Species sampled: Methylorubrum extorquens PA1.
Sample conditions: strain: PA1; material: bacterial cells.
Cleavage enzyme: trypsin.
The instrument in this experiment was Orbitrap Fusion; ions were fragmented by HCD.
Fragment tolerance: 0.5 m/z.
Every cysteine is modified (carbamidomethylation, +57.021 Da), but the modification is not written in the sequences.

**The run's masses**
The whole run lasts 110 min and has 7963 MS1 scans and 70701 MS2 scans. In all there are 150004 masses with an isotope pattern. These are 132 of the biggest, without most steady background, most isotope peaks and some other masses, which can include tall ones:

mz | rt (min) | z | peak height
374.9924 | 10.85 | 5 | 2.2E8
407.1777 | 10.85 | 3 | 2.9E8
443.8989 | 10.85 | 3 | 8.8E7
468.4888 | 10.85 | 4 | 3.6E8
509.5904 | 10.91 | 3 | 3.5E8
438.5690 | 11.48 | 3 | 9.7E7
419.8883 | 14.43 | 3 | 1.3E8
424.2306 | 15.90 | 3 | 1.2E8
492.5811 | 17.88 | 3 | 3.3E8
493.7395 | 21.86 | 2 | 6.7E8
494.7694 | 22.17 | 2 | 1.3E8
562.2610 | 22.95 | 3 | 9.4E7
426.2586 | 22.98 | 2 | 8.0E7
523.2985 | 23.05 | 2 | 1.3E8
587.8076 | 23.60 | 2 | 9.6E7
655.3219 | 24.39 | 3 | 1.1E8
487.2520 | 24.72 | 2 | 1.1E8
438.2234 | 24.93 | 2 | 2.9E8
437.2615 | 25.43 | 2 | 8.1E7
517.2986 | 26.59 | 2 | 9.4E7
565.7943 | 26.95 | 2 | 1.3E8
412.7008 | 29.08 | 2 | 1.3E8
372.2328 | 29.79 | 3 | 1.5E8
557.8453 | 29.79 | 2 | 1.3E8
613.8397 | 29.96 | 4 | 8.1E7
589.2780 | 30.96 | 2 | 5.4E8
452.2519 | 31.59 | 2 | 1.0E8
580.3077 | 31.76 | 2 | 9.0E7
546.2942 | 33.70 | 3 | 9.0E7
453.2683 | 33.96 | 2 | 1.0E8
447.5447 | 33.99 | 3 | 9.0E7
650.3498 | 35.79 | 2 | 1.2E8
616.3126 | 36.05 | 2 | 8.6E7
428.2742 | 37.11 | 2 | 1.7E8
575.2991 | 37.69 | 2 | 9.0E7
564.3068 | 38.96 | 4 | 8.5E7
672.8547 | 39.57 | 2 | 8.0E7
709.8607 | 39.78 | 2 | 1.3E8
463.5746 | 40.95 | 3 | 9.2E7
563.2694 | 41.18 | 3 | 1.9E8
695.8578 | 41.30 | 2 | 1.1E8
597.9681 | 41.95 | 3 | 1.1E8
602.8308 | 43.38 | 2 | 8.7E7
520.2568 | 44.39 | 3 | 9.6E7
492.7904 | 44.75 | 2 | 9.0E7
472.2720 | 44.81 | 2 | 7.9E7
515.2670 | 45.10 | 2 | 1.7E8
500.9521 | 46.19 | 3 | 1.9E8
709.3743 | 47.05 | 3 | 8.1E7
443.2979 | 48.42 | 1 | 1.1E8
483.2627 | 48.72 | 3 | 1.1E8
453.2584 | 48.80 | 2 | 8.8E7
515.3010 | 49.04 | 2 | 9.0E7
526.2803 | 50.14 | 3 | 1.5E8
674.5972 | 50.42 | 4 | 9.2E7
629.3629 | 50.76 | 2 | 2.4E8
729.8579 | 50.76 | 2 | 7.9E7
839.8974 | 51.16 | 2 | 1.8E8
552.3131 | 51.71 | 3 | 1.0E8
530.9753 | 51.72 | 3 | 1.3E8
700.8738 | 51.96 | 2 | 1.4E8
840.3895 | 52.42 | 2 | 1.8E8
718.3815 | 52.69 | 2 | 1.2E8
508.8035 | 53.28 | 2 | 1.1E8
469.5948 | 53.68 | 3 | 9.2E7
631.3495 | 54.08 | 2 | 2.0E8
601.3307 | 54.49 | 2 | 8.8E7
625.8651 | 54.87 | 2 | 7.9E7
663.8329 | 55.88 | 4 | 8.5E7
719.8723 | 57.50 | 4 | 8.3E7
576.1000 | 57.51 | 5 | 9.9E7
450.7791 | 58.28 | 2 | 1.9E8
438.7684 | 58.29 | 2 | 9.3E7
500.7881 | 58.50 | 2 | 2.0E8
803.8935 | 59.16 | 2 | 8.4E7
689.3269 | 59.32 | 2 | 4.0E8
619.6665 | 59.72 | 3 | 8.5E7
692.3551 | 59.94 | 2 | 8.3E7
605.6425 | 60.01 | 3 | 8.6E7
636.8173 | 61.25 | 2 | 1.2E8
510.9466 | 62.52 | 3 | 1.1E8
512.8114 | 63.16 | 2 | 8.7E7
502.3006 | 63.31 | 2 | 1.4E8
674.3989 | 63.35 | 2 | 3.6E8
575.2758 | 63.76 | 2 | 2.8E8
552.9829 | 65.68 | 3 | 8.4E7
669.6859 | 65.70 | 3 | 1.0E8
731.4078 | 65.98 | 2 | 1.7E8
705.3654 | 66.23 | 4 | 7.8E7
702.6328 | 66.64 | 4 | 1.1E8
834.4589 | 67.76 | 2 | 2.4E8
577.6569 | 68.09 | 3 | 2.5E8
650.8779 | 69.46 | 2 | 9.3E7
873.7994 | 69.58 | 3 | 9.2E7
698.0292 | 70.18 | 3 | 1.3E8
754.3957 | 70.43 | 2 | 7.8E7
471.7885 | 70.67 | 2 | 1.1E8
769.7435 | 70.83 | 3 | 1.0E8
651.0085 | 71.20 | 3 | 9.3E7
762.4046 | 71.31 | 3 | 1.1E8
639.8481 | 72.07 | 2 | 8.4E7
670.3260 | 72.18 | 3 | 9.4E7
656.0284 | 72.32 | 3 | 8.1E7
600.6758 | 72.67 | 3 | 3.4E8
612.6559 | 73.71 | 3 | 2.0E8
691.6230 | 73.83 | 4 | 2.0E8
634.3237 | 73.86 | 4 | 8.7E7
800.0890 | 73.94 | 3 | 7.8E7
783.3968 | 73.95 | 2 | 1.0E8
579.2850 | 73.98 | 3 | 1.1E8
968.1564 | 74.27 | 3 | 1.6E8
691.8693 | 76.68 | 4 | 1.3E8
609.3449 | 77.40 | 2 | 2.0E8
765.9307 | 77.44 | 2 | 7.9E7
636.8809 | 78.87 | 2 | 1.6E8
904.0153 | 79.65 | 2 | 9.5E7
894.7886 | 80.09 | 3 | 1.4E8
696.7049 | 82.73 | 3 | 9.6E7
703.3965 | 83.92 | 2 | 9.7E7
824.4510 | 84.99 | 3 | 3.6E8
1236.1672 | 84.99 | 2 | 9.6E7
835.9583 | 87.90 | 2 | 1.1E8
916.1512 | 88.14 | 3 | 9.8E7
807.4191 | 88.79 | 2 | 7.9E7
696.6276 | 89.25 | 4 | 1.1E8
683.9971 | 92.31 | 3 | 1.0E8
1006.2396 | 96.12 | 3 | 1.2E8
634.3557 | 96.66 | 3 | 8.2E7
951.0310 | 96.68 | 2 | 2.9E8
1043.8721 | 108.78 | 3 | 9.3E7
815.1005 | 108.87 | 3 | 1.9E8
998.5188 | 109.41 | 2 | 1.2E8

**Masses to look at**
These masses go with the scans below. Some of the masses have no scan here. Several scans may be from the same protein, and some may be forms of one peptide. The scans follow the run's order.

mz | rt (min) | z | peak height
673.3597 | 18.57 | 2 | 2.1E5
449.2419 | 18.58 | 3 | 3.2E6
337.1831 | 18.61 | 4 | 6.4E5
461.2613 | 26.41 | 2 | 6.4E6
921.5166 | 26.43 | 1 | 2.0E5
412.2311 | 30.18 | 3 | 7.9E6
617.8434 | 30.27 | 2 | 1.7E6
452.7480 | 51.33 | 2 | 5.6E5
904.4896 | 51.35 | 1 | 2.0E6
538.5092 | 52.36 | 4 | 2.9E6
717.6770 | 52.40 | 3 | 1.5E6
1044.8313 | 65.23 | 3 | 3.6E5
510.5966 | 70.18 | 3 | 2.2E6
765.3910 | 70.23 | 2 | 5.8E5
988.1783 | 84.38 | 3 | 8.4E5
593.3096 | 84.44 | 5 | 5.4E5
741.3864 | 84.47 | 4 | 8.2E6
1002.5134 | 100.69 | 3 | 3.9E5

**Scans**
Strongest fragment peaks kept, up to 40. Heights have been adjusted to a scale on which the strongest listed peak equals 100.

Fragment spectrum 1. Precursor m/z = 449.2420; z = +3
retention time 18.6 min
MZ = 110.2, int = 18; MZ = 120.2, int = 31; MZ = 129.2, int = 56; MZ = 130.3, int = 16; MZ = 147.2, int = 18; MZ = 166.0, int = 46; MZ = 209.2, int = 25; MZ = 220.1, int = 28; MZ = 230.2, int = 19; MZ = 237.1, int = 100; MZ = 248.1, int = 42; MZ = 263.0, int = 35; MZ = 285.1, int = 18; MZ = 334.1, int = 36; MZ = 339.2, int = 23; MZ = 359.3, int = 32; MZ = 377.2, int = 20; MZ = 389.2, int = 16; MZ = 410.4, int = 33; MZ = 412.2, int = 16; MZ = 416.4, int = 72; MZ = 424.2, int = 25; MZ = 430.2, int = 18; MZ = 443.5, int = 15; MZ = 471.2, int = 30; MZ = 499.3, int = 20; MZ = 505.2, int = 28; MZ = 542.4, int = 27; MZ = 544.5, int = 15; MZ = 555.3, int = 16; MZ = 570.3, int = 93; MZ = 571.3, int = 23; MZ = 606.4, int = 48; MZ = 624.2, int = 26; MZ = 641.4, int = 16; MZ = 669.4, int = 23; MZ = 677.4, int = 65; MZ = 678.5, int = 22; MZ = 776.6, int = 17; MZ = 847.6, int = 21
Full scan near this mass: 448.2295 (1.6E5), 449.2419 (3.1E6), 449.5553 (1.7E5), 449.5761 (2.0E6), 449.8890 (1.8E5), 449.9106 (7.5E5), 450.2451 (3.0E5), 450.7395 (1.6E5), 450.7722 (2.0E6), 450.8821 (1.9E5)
Matched peaks: y1 at 147.2 | y2 at 248.1 | y3 at 377.2 | y4 at 505.2 | y5 at 606.4 | y6 at 677.4 | y6++ at 339.2 | y7++ at 389.2 | y8 at 847.6 | y8++ at 424.2 | y10++ at 555.3 | y11++ at 624.2 | y11+++ at 416.4 | b2 at 237.1 | b4 at 499.3 | b5 at 570.3 | b6 at 669.4 | y2-H2O at 230.2 | b8-H2O++ at 412.2 | a2 at 209.2 | precursor-H2O+++ at 443.5 | imm F at 120.2 | b5 M+1 at 571.3 | y6 M+1 at 678.5
Ranked matches:
1. VHFDAVATKETK	99%
Source protein: MaoC family dehydratase (KEC54_21300, A0AAX3WCD1, Methylorubrum extorquens)

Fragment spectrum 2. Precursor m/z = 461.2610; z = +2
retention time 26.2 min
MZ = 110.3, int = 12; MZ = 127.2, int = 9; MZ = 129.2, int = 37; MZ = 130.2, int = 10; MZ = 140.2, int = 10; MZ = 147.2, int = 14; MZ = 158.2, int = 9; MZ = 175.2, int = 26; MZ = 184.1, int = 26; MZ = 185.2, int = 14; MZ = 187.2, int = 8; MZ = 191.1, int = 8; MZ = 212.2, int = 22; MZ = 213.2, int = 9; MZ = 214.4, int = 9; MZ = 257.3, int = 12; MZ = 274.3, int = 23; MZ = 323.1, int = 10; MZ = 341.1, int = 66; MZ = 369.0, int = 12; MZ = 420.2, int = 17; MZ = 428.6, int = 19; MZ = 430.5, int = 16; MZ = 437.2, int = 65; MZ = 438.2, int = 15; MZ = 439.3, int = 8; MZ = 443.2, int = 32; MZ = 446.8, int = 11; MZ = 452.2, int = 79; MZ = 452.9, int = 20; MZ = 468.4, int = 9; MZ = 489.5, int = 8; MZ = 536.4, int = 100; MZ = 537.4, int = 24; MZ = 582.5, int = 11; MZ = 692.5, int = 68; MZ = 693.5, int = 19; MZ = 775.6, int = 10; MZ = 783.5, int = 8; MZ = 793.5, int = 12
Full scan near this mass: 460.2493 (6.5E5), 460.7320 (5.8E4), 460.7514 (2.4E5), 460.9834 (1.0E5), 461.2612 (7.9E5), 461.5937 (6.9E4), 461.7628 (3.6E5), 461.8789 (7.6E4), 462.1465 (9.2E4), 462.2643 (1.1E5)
Matched peaks: y1 at 175.2 | y2 at 274.3 | y3 at 437.2 | y4 at 536.4 | y6 at 692.5 | y7 at 793.5 | y1-NH3 at 158.2 | y2-NH3 at 257.3 | b2-H2O at 212.2 | b5-NH3 at 468.4 | precursor-H2O++ at 452.2 | y3 M+1 at 438.2 | y4 M+1 at 537.4 | y6 M+1 at 693.5
Ranked matches:
1. QTGVVYVR	99%
Source protein: MaoC family dehydratase (KEC54_21300, A0AAX3WCD1, Methylorubrum extorquens)

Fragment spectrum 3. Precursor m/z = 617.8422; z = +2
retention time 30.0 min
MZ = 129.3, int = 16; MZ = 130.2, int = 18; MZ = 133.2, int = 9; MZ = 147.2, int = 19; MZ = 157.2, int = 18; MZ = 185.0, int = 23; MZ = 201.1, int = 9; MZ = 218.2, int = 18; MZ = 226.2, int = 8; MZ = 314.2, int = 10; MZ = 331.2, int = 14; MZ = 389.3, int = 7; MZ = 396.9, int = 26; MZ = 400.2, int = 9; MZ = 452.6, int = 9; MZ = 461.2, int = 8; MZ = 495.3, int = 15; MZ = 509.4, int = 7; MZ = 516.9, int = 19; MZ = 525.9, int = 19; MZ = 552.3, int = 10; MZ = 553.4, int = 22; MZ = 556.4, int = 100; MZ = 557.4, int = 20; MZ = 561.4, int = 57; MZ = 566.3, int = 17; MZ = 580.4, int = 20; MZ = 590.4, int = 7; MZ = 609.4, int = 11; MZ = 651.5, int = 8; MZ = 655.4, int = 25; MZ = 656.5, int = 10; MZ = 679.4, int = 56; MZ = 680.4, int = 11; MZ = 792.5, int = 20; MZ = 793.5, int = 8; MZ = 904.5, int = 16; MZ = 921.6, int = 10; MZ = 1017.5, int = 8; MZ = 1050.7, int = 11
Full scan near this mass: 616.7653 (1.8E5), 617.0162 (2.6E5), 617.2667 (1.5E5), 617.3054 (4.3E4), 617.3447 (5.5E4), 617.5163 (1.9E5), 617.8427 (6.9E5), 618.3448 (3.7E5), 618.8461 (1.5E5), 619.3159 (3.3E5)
Matched peaks: y1 at 147.2 | y2 at 218.2 | y3 at 331.2 | y5 at 556.4 | y6 at 655.4 | y7 at 792.5 | y7++ at 396.9 | y8 at 921.6 | y9 at 1050.7 | y9++ at 525.9 | y10++ at 561.4 | b2 at 185.0 | b3 at 314.2 | b5 at 580.4 | b6 at 679.4 | b8 at 904.5 | b9 at 1017.5 | b9++ at 509.4 | y1-NH3 at 130.2 | y2-NH3 at 201.1 | y9-H2O++ at 516.9 | a2 at 157.2 | a5 or y10-H2O++ at 552.3 | y5 M+1 at 557.4 | y6 M+1 at 656.5 | b6 M+1 at 680.4 | y7 M+1 at 793.5
Ranked matches:
1. IAEEHVPQLAK	99%
Source protein: MaoC family dehydratase (KEC54_21300, A0AAX3WCD1, Methylorubrum extorquens)

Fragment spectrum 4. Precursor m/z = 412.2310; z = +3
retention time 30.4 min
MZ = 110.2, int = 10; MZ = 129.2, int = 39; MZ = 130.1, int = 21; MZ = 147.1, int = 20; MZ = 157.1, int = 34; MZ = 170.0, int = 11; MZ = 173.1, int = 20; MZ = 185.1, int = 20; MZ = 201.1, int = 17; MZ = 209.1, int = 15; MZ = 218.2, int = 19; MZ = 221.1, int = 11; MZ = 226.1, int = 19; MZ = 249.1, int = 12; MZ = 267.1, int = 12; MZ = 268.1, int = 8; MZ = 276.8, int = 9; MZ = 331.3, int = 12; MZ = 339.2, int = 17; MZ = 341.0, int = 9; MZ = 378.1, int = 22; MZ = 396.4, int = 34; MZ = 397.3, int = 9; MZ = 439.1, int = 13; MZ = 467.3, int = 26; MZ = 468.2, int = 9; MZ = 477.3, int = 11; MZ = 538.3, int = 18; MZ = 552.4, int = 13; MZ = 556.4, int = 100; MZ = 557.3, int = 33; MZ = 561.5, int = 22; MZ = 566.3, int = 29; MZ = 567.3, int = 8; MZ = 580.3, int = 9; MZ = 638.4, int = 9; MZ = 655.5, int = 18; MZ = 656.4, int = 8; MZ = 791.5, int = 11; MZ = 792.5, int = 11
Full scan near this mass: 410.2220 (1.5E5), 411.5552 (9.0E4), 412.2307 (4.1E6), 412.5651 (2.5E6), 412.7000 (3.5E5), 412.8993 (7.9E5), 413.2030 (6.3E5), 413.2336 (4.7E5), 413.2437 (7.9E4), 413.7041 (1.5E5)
The same neutral mass as scan 3, at another charge and at about the same time. The peaks in common include scan 3's b2, b5, y1, y2, y3, y5, y6 and y10++.
Matched peaks: y1 at 147.1 | y2 at 218.2 | y3 at 331.3 | y5 at 556.4 | y6 at 655.5 | y10++ at 561.5 | b2 at 185.1 | b5 at 580.3 | y1-H2O at 129.2 | y6-NH3 at 638.4 | a2 at 157.1 | y5 M+1 at 557.3 | y6 M+1 at 656.4
Ranked matches:
1. IAEEHVPQLAK	99%
Source protein: MaoC family dehydratase (KEC54_21300, A0AAX3WCD1, Methylorubrum extorquens)

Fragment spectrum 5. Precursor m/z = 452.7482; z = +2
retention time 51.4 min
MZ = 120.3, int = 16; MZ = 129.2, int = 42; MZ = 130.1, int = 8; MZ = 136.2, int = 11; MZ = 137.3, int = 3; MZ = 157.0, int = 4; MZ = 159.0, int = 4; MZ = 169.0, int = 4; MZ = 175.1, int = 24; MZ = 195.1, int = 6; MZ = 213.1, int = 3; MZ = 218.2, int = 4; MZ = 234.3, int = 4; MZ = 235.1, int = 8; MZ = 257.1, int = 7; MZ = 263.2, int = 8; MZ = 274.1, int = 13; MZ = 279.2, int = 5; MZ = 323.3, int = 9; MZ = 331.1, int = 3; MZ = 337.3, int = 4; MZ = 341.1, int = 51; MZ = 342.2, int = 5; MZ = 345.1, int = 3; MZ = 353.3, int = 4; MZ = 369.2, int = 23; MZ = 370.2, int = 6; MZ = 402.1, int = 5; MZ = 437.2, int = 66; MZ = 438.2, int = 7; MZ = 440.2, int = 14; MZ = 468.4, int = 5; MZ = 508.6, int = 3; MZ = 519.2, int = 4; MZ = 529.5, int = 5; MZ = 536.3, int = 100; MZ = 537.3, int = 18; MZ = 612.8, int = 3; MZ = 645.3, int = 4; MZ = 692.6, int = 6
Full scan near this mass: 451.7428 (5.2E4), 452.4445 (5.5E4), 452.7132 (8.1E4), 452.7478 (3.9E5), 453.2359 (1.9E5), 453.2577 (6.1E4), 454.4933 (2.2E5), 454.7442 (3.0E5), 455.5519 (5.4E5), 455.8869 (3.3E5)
Against scan 2, this peptide measures about 17.03 Da lighter. The peaks in common include that scan's y1, y2, y3 and y4.
Matched peaks: y1 at 175.1 | y2 at 274.1 | y3 at 437.2 | y4 at 536.3 | b2 at 213.1 | b4 at 369.2 | y1-H2O at 157.0 | y2-NH3 at 257.1 | y4-NH3 at 519.2 | b2-H2O at 195.1 | a5 at 440.2 | imm Y at 136.2 | b4 M+1 at 370.2 | y3 M+1 at 438.2 | y4 M+1 at 537.3
Ranked matches:
1. [Gln->pyro-Glu]-QTGVVYVR	99%
Source protein: MaoC family dehydratase (KEC54_21300, A0AAX3WCD1, Methylorubrum extorquens)

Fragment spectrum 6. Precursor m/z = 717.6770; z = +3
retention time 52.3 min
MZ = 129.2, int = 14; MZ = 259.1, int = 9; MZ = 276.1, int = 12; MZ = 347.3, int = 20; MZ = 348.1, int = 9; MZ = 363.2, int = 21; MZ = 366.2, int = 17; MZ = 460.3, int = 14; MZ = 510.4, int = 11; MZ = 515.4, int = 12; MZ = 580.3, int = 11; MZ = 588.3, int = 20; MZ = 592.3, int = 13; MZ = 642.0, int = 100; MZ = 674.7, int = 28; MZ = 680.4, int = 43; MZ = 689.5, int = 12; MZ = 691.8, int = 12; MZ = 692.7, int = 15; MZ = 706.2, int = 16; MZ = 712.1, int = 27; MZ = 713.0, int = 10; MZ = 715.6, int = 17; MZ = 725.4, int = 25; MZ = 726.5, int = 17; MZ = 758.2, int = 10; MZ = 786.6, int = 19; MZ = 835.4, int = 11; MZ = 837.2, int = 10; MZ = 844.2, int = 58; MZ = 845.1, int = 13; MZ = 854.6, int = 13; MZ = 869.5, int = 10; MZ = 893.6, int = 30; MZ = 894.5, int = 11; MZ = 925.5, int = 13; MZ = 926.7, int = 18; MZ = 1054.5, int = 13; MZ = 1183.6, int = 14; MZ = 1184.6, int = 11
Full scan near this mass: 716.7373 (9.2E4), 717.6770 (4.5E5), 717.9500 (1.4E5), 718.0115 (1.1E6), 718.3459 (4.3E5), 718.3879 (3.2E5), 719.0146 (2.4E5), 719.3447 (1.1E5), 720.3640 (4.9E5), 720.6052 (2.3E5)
Matched peaks: y2 at 276.1 | y3 at 347.3 | y4 at 460.3 | y5 at 588.3 | y6 at 725.4 | y6++ at 363.2 | y7 at 854.6 | y8 at 925.5 | y9 at 1054.5 | y10 at 1183.6 | y10++ at 592.3 | y11++ at 642.0 | y12++ at 692.7 | y13++ at 758.2 | y14++ at 786.6 | y15++ at 844.2 | y16++ at 893.6 | y18+++ at 680.4 | b3 at 366.2 | b5 at 580.3 | b8 at 869.5 | y2-NH3 at 259.1 | precursor-H2O+++ at 712.1 | y10 M+1 at 1184.6
Ranked matches:
1. IDHVDGMTVEEAEHQIATR	99%
Source protein: MaoC family dehydratase (KEC54_21300, A0AAX3WCD1, Methylorubrum extorquens)

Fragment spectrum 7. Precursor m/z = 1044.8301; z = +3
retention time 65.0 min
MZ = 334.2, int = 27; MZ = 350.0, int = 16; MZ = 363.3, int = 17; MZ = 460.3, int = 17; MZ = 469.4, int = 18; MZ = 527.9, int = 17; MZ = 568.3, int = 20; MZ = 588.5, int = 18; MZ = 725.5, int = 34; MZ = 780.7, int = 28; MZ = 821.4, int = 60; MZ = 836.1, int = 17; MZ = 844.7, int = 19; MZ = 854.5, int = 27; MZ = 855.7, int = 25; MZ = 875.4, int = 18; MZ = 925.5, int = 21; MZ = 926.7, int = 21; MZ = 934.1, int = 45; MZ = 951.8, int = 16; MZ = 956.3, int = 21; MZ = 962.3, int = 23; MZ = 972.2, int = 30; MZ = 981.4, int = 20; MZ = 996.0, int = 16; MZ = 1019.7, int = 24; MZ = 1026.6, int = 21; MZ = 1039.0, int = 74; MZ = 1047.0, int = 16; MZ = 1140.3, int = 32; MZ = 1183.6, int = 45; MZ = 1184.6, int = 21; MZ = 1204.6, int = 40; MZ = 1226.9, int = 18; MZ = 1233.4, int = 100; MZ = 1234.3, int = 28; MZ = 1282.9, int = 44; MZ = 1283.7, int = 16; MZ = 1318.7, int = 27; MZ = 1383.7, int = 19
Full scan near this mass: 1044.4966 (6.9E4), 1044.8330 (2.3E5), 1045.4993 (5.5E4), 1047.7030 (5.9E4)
Matched peaks: y4 at 460.3 | y5 at 588.5 | y6 at 725.5 | y6++ at 363.3 | y7 at 854.5 | y8 at 925.5 | y9++ at 527.9 | y10 at 1183.6 | y12 at 1383.7 | y17++ at 962.3 | y18++ at 1019.7 | y20++ at 1140.3 | y22++ at 1233.4 | y23++ at 1282.9 | y26+++ at 972.2 | b3 at 334.2 | b5 at 568.3 | b9 at 981.4 | b16++ at 875.4 | y10 M+1 at 1184.6
Ranked matches:
1. FADYAVGEKIDHVDGMTVEEAEHQIATR with an M+1 precursor	85%
Source protein: MaoC family dehydratase (KEC54_21300, A0AAX3WCD1, Methylorubrum extorquens)

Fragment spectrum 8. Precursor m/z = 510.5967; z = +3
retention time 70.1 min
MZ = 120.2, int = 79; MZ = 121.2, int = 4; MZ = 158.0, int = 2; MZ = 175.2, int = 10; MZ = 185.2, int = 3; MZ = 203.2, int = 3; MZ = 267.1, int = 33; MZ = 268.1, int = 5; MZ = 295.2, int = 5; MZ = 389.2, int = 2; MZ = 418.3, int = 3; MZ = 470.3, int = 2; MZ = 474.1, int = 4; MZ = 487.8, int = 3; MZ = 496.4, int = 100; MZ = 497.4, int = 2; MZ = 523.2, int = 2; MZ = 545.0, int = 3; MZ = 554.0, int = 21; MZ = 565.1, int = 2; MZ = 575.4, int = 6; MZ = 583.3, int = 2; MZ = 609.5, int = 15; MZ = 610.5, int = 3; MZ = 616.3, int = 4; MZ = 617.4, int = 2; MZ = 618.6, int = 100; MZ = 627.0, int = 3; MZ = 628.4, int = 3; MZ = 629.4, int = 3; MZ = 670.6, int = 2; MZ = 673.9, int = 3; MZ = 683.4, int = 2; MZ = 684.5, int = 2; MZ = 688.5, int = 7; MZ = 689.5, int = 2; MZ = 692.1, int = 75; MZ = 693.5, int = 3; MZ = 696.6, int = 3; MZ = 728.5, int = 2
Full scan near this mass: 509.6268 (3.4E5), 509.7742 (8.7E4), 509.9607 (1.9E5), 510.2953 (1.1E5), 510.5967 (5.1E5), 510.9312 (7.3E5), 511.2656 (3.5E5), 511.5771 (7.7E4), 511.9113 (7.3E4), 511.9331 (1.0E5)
Matched peaks: y1 at 175.2 | y3 at 389.2 | y5 at 575.4 | y6 at 688.5 | y8++ at 496.4 | y9++ at 554.0 | y10++ at 618.6 | y11++ at 692.1 | b2 at 295.2 | y10-H2O++ at 609.5 | a2 at 267.1 | imm F at 120.2 | y6 M+1 at 689.5
Ranked matches:
1. FFEDFRLGETIR	99%
Source protein: MaoC family dehydratase (KEC54_21300, A0AAX3WCD1, Methylorubrum extorquens)

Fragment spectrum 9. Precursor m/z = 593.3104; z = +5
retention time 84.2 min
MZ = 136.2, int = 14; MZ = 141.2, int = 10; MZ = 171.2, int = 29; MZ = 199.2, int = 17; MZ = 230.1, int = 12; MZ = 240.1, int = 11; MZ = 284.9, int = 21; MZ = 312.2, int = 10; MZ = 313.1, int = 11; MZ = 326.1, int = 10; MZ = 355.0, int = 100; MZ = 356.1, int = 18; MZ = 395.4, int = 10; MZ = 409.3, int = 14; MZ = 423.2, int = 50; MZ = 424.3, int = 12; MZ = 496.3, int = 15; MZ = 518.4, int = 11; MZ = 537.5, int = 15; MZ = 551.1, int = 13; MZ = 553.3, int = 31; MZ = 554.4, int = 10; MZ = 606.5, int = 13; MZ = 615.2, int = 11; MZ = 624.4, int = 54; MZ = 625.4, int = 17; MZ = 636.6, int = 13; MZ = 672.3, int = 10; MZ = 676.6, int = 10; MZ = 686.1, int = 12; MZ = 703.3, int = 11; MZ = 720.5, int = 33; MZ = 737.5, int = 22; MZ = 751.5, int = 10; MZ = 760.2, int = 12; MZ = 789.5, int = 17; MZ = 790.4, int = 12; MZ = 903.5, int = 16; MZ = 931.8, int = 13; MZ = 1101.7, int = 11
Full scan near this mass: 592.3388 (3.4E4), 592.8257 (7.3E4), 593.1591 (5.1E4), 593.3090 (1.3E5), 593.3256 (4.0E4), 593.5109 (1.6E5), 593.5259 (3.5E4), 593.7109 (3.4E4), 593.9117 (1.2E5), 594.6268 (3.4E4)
Matched peaks: y2 at 312.2 | y3 at 409.3 | y4 at 496.3 | y5 at 553.3 | y6 at 624.4 | y7 at 737.5 | y12++ at 636.6 | y14++ at 720.5 | y18++ at 931.8 | b2 at 199.2 | b11 at 1101.7 | a2 at 171.2 | imm Y at 136.2 | y5 M+1 at 554.4 | y6 M+1 at 625.4
Ranked matches:
1. VVNPADLAHALPPLDPAAYDNALAGSPHR	90%
Source protein: MaoC family dehydratase (KEC54_21300, A0AAX3WCD1, Methylorubrum extorquens)

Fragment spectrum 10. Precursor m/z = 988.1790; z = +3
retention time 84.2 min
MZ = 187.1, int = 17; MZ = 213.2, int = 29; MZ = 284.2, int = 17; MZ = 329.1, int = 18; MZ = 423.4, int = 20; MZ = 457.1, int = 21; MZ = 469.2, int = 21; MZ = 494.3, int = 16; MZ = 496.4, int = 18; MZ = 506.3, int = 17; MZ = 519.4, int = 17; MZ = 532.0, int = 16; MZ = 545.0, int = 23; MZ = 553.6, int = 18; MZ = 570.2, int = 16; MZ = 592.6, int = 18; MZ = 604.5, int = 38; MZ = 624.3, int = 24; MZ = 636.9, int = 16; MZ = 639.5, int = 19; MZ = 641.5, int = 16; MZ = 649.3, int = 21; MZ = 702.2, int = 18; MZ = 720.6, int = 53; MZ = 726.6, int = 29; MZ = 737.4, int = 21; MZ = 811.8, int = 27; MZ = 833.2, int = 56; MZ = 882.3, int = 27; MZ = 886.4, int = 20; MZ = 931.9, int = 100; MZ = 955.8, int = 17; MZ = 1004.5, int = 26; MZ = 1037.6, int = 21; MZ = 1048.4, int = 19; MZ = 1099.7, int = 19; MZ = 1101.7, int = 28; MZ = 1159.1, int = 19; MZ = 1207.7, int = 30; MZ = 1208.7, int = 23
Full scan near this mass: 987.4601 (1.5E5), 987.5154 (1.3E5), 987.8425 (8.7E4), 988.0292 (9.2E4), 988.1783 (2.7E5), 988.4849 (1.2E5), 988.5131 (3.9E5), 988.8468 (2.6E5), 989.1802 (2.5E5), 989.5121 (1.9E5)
The same neutral mass as scan 9, in a different charge state and at about the same time. Shared peaks include scan 9's b11, y4, y6, y7, y14++ and y18++.
Matched peaks: y4 at 496.4 | y6 at 624.3 | y7 at 737.4 | y10 at 1037.6 | y14++ at 720.6 | y18++ at 931.9 | b11 at 1101.7 | b18++ at 882.3 | y10++ or y15+++ at 519.4
Ranked matches:
1. VVNPADLAHALPPLDPAAYDNALAGSPHR	90%
Source protein: MaoC family dehydratase (KEC54_21300, A0AAX3WCD1, Methylorubrum extorquens)

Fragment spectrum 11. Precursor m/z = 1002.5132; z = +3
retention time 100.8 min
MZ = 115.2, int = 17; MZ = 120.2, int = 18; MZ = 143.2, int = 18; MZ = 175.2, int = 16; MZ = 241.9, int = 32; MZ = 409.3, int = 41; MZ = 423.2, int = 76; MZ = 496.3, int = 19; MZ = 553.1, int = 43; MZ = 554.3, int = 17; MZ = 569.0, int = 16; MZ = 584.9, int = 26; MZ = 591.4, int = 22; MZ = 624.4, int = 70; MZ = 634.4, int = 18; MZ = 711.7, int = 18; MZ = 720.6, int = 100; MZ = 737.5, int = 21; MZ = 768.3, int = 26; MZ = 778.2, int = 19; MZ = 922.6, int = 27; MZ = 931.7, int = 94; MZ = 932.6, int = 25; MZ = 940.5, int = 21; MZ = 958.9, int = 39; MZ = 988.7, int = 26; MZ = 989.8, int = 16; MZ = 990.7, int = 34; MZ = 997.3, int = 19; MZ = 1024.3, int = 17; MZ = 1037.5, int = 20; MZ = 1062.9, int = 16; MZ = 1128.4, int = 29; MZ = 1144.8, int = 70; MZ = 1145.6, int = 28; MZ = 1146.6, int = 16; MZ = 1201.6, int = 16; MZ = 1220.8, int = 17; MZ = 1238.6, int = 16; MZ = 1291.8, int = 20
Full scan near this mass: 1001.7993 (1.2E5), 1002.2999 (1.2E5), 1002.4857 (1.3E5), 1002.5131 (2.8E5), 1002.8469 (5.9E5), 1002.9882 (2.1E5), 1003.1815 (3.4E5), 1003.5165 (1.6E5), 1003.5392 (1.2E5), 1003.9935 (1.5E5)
Matched peaks: y1 at 175.2 | y3 at 409.3 | y4 at 496.3 | y5 at 553.1 | y6 at 624.4 | y7 at 737.5 | y10 at 1037.5 | y14++ at 720.6 | y15++ at 778.2 | y18++ at 931.7 | b1 at 143.2 | b2 at 241.9 | b11 at 1144.8 | a1 at 115.2 | y9 or y18-H2O++ at 922.6 | y5 M+1 at 554.3 | b11 M+1 at 1145.6
Ranked matches:
1. [Carbamyl]-VVNPADLAHALPPLDPAAYDNALAGSPHR	25%
Source protein: MaoC family dehydratase (KEC54_21300, A0AAX3WCD1, Methylorubrum extorquens), if the peptide is right

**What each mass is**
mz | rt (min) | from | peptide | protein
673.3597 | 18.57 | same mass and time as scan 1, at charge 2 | VHFDAVATKETK | MaoC family dehydratase (A0AAX3WCD1)
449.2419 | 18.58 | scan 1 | VHFDAVATKETK | MaoC family dehydratase (A0AAX3WCD1)
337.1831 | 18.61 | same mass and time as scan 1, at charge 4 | VHFDAVATKETK | MaoC family dehydratase (A0AAX3WCD1)
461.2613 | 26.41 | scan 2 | QTGVVYVR | MaoC family dehydratase (A0AAX3WCD1)
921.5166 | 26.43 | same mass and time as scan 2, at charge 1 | QTGVVYVR | MaoC family dehydratase (A0AAX3WCD1)
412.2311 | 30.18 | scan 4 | IAEEHVPQLAK | MaoC family dehydratase (A0AAX3WCD1)
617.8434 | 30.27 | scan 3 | IAEEHVPQLAK | MaoC family dehydratase (A0AAX3WCD1)
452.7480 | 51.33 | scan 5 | [Gln->pyro-Glu]-QTGVVYVR | MaoC family dehydratase (A0AAX3WCD1)
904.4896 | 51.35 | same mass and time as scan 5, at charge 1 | [Gln->pyro-Glu]-QTGVVYVR | MaoC family dehydratase (A0AAX3WCD1)
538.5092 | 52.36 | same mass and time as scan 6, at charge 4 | IDHVDGMTVEEAEHQIATR | MaoC family dehydratase (A0AAX3WCD1)
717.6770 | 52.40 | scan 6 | IDHVDGMTVEEAEHQIATR | MaoC family dehydratase (A0AAX3WCD1)
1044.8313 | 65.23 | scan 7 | FADYAVGEKIDHVDGMTVEEAEHQIATR with an M+1 precursor | MaoC family dehydratase (A0AAX3WCD1)
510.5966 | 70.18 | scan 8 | FFEDFRLGETIR | MaoC family dehydratase (A0AAX3WCD1)
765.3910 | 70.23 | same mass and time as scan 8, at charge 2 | FFEDFRLGETIR | MaoC family dehydratase (A0AAX3WCD1)
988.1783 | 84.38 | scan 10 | VVNPADLAHALPPLDPAAYDNALAGSPHR | MaoC family dehydratase (A0AAX3WCD1)
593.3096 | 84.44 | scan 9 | VVNPADLAHALPPLDPAAYDNALAGSPHR | MaoC family dehydratase (A0AAX3WCD1)
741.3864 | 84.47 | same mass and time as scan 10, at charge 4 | VVNPADLAHALPPLDPAAYDNALAGSPHR | MaoC family dehydratase (A0AAX3WCD1)
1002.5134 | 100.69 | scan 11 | [Carbamyl]-VVNPADLAHALPPLDPAAYDNALAGSPHR (only a guess) | MaoC family dehydratase (A0AAX3WCD1), if the peptide is right

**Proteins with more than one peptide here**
- Scans 1, 2, 3, 4, 5, 6, 7, 8, 9 and 10: 7 peptides of MaoC family dehydratase (KEC54_21300, A0AAX3WCD1, Methylorubrum extorquens). These scans cover residues 8-19, 119-126, 155-222 and 230-241 of its 348 residues. Scan 11 may belong here too.